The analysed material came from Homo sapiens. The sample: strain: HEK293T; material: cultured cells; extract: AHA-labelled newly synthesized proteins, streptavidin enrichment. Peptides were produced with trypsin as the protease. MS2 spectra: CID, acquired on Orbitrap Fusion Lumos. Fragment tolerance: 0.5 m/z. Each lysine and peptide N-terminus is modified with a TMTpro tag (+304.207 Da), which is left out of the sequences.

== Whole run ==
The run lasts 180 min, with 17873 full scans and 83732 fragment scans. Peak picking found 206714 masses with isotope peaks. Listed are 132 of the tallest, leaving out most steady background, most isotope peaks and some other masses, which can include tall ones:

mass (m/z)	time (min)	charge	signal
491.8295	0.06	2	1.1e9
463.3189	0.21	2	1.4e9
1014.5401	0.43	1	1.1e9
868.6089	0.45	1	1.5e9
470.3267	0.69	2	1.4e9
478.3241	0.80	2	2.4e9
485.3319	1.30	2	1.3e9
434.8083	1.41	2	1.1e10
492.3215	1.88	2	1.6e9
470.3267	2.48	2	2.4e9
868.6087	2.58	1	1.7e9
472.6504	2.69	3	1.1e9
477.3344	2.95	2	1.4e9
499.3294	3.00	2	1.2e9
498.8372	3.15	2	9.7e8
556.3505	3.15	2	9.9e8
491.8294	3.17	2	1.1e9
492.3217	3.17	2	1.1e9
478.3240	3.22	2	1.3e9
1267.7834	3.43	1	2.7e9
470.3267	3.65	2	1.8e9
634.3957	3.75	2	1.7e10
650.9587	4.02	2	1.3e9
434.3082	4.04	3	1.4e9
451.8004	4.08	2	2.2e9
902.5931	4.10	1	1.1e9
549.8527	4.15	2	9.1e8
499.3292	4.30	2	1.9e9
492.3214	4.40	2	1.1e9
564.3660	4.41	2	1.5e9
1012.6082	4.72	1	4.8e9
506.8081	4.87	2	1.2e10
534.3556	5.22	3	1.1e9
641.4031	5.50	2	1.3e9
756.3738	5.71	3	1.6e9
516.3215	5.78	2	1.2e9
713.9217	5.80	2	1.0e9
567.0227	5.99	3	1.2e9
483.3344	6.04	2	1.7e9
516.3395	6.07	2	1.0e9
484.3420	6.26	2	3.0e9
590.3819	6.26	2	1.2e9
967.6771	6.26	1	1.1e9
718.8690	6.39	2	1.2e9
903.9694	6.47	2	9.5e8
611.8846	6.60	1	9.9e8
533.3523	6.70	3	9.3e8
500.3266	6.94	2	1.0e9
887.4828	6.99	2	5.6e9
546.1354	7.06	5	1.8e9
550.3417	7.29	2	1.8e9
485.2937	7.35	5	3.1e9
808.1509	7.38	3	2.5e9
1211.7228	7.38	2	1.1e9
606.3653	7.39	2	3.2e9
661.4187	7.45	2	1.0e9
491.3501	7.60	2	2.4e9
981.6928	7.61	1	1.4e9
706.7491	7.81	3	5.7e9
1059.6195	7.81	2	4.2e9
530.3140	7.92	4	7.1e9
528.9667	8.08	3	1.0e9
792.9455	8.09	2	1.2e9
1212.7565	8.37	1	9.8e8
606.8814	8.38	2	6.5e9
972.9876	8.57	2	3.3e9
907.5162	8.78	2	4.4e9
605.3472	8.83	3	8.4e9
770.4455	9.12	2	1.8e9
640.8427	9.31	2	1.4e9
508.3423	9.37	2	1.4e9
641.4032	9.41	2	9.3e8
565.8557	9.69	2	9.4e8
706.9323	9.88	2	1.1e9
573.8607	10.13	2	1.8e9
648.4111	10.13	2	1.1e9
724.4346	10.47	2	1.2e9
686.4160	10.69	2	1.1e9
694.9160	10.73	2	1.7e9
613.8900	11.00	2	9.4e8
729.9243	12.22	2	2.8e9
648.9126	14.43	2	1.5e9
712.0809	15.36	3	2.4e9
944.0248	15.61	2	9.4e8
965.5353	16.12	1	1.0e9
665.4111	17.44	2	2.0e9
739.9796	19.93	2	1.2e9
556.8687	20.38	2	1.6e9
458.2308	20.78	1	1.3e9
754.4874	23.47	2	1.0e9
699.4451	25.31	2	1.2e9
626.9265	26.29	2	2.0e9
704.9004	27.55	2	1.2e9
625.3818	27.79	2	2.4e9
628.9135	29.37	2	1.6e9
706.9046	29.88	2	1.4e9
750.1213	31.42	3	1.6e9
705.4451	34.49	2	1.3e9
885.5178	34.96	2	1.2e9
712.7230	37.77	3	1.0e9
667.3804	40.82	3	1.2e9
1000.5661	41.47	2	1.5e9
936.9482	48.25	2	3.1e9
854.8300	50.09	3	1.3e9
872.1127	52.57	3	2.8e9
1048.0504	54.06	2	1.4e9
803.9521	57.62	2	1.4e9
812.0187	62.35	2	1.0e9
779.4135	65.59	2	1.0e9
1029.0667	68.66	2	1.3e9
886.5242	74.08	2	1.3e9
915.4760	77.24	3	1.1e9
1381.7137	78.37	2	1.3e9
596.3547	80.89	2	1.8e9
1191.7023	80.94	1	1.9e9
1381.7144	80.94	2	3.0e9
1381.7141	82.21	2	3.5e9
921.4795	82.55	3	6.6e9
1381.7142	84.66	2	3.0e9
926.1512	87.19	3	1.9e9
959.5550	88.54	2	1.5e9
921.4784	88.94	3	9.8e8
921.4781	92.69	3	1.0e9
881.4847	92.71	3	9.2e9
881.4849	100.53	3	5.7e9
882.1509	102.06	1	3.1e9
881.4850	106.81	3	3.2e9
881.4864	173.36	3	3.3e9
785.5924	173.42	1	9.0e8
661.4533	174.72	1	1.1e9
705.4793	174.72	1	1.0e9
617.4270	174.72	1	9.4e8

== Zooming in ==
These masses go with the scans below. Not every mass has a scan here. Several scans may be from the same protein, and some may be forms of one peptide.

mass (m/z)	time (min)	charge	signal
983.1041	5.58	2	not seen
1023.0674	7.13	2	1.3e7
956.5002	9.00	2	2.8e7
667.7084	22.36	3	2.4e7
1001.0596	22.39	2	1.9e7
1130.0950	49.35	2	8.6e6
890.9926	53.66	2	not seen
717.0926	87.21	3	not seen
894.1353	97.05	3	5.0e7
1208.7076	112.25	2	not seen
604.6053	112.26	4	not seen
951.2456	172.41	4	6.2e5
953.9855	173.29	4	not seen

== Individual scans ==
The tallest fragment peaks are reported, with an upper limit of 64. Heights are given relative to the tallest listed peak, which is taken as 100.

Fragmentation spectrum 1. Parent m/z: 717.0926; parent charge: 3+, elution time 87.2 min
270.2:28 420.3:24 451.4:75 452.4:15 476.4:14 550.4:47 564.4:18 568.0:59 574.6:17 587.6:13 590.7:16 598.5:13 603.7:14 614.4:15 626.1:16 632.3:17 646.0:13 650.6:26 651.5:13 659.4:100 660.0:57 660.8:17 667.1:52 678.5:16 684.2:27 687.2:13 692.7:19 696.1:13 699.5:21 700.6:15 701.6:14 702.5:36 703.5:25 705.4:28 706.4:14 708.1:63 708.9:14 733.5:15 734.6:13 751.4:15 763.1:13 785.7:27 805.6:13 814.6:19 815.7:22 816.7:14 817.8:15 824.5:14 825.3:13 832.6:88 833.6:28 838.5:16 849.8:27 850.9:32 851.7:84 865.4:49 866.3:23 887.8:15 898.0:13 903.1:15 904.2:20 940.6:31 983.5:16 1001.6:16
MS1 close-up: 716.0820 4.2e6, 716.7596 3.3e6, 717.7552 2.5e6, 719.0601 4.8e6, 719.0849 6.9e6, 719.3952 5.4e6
Plausible peptides:
  LLDSVPPTAISH(ox)FK [likely]
Source protein: Nucleolar RNA helicase 2 (DDX21, Q9NR30), if the peptide is right
Peak annotations: 451.4 [y1], 452.4 [y1 isotope], 564.4 [b8²⁺], 598.5 [y2], 659.4 [y9²⁺], 733.5 [b4 or y3-H2O], 751.4 [y3], 814.6 [b5-H2O], 832.6 [b5], 833.6 [b5 isotope], 838.5 [y4]

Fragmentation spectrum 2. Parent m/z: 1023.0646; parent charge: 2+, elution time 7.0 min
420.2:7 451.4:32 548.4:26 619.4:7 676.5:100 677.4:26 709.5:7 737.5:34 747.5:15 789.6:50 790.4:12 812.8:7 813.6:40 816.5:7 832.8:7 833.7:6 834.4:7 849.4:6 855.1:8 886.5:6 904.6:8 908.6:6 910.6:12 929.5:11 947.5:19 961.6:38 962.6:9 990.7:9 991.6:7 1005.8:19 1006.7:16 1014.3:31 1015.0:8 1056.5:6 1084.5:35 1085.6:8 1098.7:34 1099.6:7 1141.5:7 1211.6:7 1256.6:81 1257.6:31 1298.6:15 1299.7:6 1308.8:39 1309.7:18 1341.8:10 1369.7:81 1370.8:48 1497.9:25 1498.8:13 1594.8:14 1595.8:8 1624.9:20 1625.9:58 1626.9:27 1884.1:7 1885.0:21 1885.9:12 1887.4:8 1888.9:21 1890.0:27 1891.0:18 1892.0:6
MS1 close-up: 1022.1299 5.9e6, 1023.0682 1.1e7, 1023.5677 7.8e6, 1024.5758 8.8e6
Plausible peptides:
  QDAQSLHGDIPQK [very likely]
Source protein: Nucleolar RNA helicase 2 (DDX21, Q9NR30)
Peak annotations: 451.4 [y1], 548.4 [b2], 619.4 [b3], 676.5 [y3], 677.4 [y3 isotope], 747.5 [b4], 789.6 [y4], 790.4 [y4 isotope], 816.5 [b5-H2O], 834.4 [b5], 886.5 [y5-H2O], 904.6 [y5], 929.5 [b6-H2O], 947.5 [b6], 961.6 [y6], 962.6 [y6 isotope], 1014.3 [precursor-H2O²⁺], 1056.5 [a7], 1084.5 [b7], 1085.6 [b7 isotope], 1098.7 [y7], 1099.6 [y7 isotope], 1141.5 [b8], 1211.6 [y8], 1256.6 [b9], 1257.6 [b9 isotope], 1298.6 [y9], 1299.7 [y9 isotope], 1341.8 [a10], 1369.7 [b10], 1370.8 [b10 isotope], 1497.9 [y11], 1498.8 [y11 isotope], 1594.8 [b12], 1595.8 [b12 isotope]

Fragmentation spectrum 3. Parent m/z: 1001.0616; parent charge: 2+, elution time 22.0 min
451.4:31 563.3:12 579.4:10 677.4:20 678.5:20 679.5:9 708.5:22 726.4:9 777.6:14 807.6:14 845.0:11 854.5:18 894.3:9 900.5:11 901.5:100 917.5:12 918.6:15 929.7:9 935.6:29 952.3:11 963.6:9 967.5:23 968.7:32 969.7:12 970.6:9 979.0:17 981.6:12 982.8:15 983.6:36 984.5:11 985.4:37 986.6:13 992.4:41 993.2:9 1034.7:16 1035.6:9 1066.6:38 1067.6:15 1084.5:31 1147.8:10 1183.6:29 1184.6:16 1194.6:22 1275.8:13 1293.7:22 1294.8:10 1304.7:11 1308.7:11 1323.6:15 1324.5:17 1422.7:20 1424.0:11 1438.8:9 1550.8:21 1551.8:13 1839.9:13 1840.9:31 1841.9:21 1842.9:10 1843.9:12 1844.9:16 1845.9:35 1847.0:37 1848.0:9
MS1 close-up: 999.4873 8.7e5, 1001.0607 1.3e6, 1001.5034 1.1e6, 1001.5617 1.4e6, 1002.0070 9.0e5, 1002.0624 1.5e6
Plausible peptides:
  EEYQLVQVEQK [near certain]
Source protein: Nucleolar RNA helicase 2 (DDX21, Q9NR30)
Peak annotations: 451.4 [y1], 563.3 [b2], 579.4 [y2], 708.5 [y3], 726.4 [b3], 807.6 [y4], 854.5 [b4], 918.6 [y5-NH3], 935.6 [y5], 967.5 [b5], 992.4 [precursor-H2O²⁺], 1034.7 [y6], 1035.6 [y6 isotope], 1066.6 [b6], 1067.6 [b6 isotope], 1147.8 [y7], 1194.6 [b7], 1275.8 [y8 or b8-H2O], 1293.7 [b8], 1294.8 [b8 isotope], 1422.7 [b9], 1438.8 [y9], 1550.8 [b10], 1551.8 [b10 isotope]

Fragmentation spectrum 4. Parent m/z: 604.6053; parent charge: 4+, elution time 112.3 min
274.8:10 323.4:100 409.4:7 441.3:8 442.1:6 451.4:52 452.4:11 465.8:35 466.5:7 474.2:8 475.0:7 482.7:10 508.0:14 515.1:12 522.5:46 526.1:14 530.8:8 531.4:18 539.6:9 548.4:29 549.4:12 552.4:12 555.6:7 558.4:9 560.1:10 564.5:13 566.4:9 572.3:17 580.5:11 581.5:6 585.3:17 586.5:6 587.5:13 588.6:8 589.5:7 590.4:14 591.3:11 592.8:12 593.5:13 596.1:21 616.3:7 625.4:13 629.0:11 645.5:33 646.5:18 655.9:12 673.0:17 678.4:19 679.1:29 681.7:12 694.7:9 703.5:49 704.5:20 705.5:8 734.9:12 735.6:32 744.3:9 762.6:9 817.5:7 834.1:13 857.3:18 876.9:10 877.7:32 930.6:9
Plausible peptides:
  GLDIPEVDLVIQSSPPK [near certain]
Source protein: Nucleolar RNA helicase 2 (DDX21, Q9NR30)
Peak annotations: 274.8 [y2²⁺], 323.4 [y3²⁺], 451.4 [y1], 452.4 [y1 isotope], 474.2 [y6²⁺], 530.8 [y7²⁺], 531.4 [y2-NH3], 548.4 [y2], 549.4 [y2 isotope], 580.5 [y8²⁺], 590.4 [b3], 629.0 [b9²⁺], 645.5 [y3], 646.5 [y3 isotope], 678.4 [b10²⁺], 694.7 [y10²⁺], 703.5 [b4], 704.5 [b4 isotope], 734.9 [b11²⁺ or y11-H2O²⁺], 744.3 [y11²⁺], 857.3 [y13²⁺], 930.6 [y6-NH3]

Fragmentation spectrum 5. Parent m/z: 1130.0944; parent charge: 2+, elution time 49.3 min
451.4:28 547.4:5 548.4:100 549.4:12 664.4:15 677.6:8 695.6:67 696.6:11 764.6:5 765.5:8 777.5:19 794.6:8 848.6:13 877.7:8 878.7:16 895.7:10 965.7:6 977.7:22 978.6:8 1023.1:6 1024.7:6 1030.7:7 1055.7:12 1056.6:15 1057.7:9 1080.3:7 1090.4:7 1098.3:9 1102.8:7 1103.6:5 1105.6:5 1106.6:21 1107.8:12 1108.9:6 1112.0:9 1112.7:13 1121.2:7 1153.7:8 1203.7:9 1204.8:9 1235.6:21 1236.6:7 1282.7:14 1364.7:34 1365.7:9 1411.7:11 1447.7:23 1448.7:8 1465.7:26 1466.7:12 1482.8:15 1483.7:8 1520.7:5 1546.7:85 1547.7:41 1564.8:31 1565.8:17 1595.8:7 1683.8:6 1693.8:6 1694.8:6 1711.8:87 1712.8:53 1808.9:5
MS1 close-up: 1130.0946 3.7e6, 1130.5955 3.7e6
Plausible peptides:
  TEEIAEEEETVFPK [near certain]
Source protein: Nucleolar RNA helicase 2 (DDX21, Q9NR30)
Peak annotations: 451.4 [y1], 548.4 [y2], 549.4 [y2 isotope], 664.4 [b3], 677.6 [y3-H2O], 695.6 [y3], 696.6 [y3 isotope], 777.5 [b4], 794.6 [y4], 848.6 [b5], 877.7 [y5-H2O], 878.7 [y5-NH3], 895.7 [y5], 977.7 [b6], 978.6 [b6 isotope], 1024.7 [y6], 1106.6 [b7], 1107.8 [b7 isotope], 1121.2 [precursor-H2O²⁺], 1153.7 [y7], 1235.6 [b8], 1236.6 [b8 isotope], 1282.7 [y8], 1364.7 [b9], 1365.7 [b9 isotope], 1411.7 [y9], 1447.7 [b10-H2O], 1448.7 [b10-H2O isotope], 1465.7 [b10], 1466.7 [b10 isotope], 1482.8 [y10], 1483.7 [y10 isotope], 1546.7 [b11-H2O], 1547.7 [b11-H2O isotope], 1564.8 [b11], 1565.8 [b11 isotope], 1595.8 [y11], 1683.8 [a12], 1693.8 [b12-H2O], 1711.8 [b12], 1712.8 [b12 isotope], 1808.9 [b13]

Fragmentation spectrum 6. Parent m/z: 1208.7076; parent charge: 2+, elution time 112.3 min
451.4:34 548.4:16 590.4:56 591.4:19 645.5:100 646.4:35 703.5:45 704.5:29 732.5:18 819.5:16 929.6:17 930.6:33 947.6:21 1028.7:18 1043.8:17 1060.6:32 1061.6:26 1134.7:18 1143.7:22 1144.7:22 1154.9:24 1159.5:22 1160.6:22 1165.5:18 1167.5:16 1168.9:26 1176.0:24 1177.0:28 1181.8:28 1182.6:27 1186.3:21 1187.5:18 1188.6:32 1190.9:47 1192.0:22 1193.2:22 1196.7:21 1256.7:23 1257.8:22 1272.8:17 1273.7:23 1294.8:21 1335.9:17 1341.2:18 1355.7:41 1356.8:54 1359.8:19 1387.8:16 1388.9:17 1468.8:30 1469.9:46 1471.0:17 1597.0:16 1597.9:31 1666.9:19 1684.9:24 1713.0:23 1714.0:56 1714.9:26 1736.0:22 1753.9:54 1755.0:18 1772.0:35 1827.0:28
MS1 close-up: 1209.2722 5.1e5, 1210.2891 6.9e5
Compared with scan 4, the neutral mass is about 1.01 Da heavier. Recurring here: that scan's b3, b4, y1, y2 and y3.
Plausible peptides:
  GLDIPEVDLVIQ(deam)SSPPK [toss-up]
  GLDIPEVDLVIQSSPPK isolated at M+1 [long shot]
Source protein: Nucleolar RNA helicase 2 (DDX21, Q9NR30)
Peak annotations (best match): 451.4 [y1], 548.4 [y2], 590.4 [b3], 591.4 [b3 isotope], 645.5 [y3], 646.4 [y3 isotope], 703.5 [b4], 732.5 [y4], 819.5 [y5], 929.6 [b6], 1028.7 [b7], 1061.6 [y7], 1143.7 [b8 or y8-NH3], 1256.7 [b9], 1257.8 [b9 isotope], 1273.7 [y9], 1355.7 [b10], 1388.9 [y10], 1468.8 [b11], 1597.9 [b12], 1666.9 [b13-H2O], 1684.9 [b13], 1714.0 [y13], 1714.9 [y13 isotope], 1753.9 [b14-H2O], 1772.0 [b14], 1827.0 [y14]

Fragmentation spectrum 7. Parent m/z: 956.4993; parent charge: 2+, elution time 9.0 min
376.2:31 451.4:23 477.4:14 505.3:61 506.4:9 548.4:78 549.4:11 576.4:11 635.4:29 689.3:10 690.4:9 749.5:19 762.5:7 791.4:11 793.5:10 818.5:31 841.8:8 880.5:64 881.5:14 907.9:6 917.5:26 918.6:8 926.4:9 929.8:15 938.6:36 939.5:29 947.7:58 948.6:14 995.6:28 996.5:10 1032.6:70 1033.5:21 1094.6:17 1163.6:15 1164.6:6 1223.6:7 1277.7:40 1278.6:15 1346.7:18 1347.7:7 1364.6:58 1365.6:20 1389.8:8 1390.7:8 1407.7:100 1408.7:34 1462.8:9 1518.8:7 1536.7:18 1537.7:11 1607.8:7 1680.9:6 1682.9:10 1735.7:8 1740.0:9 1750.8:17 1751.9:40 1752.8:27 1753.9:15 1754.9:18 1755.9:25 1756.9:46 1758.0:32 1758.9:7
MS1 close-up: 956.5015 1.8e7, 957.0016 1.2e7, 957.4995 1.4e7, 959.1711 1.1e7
Plausible peptides:
  AEPSEVDMNSPK [near certain]
Source protein: Nucleolar RNA helicase 2 (DDX21, Q9NR30)
Peak annotations: 376.2 [b1], 451.4 [y1], 477.4 [a2], 505.3 [b2], 506.4 [b2 isotope], 548.4 [y2], 549.4 [y2 isotope], 635.4 [y3], 689.3 [b4], 749.5 [y4], 818.5 [b5], 880.5 [y5], 881.5 [y5 isotope], 917.5 [b6], 918.6 [b6 isotope], 947.7 [precursor-H2O²⁺], 995.6 [y6], 996.5 [y6 isotope], 1032.6 [b7], 1033.5 [b7 isotope], 1094.6 [y7], 1163.6 [b8], 1164.6 [b8 isotope], 1223.6 [y8], 1277.7 [b9], 1278.6 [b9 isotope], 1346.7 [b10-H2O], 1364.6 [b10], 1365.6 [b10 isotope], 1389.8 [y10-H2O], 1407.7 [y10], 1408.7 [y10 isotope], 1518.8 [y11-H2O], 1536.7 [y11], 1537.7 [y11 isotope]

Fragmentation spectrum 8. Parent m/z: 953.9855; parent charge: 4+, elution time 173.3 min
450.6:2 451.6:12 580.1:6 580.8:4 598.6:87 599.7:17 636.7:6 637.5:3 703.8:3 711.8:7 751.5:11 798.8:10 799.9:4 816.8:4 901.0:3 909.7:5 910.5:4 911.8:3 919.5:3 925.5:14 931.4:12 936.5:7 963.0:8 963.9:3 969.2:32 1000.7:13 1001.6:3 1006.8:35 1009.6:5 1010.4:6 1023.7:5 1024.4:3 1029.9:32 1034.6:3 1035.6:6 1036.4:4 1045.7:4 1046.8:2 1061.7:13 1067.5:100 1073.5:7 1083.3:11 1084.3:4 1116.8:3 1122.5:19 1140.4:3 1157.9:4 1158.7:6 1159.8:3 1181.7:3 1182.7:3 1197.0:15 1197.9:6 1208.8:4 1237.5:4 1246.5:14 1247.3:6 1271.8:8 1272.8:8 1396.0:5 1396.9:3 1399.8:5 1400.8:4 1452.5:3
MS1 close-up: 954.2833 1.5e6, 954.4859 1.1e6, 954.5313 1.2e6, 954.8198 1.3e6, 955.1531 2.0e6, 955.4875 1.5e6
Plausible peptides: unknown

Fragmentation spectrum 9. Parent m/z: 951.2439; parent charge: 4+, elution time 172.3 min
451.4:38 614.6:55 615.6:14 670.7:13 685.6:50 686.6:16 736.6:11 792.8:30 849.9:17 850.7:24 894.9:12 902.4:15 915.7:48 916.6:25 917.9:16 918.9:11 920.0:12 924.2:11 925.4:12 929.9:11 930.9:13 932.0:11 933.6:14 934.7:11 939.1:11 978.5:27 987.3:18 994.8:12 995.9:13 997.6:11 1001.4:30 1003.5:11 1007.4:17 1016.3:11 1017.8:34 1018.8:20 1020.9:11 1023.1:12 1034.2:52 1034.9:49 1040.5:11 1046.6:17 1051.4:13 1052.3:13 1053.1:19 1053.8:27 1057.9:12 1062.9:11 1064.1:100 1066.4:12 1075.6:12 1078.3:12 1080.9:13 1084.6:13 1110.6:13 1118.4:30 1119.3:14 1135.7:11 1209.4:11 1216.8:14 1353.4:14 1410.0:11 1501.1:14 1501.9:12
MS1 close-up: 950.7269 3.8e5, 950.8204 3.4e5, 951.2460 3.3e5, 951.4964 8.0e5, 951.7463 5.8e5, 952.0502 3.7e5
Plausible peptides:
  HVVLDEVDQMLDMGFADQVEEILSVAYK [very likely]
Source protein: Nucleolar RNA helicase 2 (DDX21, Q9NR30)
Peak annotations: 451.4 [y1], 614.6 [y2], 615.6 [y2 isotope], 670.7 [b9²⁺], 685.6 [y3], 686.6 [y3 isotope], 792.8 [b11²⁺], 849.9 [y12²⁺ or b12²⁺], 915.7 [b13²⁺], 987.3 [y15²⁺], 997.6 [b6], 1017.8 [b15²⁺], 1353.4 [b21²⁺], 1410.0 [b22²⁺], 1501.1 [b24-H2O²⁺]

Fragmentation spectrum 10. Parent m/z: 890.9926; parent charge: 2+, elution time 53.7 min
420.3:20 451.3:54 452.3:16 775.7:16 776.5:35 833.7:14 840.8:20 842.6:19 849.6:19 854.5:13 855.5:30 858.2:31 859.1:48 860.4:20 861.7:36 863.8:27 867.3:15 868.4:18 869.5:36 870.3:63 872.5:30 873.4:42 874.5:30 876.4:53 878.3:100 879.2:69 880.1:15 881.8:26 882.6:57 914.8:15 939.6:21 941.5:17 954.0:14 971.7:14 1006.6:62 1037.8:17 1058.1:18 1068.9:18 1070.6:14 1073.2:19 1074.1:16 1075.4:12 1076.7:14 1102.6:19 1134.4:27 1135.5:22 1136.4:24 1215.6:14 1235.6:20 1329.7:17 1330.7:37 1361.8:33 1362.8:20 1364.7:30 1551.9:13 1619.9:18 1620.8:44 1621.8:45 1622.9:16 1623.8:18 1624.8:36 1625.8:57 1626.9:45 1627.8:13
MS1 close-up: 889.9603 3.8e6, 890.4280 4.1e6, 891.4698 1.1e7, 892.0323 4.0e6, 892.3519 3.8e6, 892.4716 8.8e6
Plausible peptides:
  FMQEVYLDK [very likely]
Source protein: Guanine nucleotide-binding protein-like 3-like protein (GNL3L, Q9NVN8)
Peak annotations: 451.3 [y1], 842.6 [y4], 939.6 [b5], 941.5 [y5], 1070.6 [y6], 1102.6 [b6], 1215.6 [b7], 1329.7 [y8], 1330.7 [b8]

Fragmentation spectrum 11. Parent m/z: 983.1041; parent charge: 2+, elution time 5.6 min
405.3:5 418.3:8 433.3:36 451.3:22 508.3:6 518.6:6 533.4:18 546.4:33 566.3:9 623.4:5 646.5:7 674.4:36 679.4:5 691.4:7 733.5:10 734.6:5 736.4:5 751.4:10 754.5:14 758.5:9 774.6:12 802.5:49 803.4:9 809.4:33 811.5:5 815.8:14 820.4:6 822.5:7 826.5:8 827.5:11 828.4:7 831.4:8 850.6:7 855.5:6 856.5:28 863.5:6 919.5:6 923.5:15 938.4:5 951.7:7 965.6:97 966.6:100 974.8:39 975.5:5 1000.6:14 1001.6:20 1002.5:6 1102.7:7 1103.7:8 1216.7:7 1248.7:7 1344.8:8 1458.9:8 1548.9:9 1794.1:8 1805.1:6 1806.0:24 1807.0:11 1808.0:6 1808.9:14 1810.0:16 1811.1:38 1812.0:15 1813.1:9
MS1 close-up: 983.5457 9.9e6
Plausible peptides:
  IKDHIQNGK [near certain]
Source protein: Nucleolar RNA helicase 2 (DDX21, Q9NR30)
Peak annotations: 418.3 [b1], 433.3 [y1-H2O], 451.3 [y1], 508.3 [y2], 733.5 [y4-NH3], 734.6 [y4-NH3 isotope], 774.6 [y8²⁺], 822.5 [a2], 850.6 [b2], 863.5 [y5], 965.6 [b3], 1000.6 [y6], 1102.7 [b4]

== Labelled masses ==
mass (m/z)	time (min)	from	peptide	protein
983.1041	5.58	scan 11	IKDHIQNGK	DDX21
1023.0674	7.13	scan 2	QDAQSLHGDIPQK	DDX21
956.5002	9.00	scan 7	AEPSEVDMNSPK	DDX21
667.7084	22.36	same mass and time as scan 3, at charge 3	EEYQLVQVEQK	DDX21
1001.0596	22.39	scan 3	EEYQLVQVEQK	DDX21
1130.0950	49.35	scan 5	TEEIAEEEETVFPK	DDX21
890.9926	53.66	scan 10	FMQEVYLDK	GNL3L
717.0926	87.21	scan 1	LLDSVPPTAISH(ox)FK (uncertain)	DDX21, if the peptide is right
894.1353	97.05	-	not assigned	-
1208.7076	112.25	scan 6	GLDIPEVDLVIQ(deam)SSPPK (uncertain)	DDX21
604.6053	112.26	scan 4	GLDIPEVDLVIQSSPPK	DDX21
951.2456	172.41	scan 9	HVVLDEVDQMLDMGFADQVEEILSVAYK	DDX21
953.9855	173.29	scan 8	not assigned	-

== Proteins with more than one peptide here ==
- Scans 2, 3, 4, 5, 6, 7, 9 and 11: 7 peptides of Nucleolar RNA helicase 2 (DDX21, Q9NR30). These scans cover residues 41-54, 62-73, 319-327, 335-362, 462-474, 500-516 and 545-555 of its 783 residues. Scan 1 may belong here too.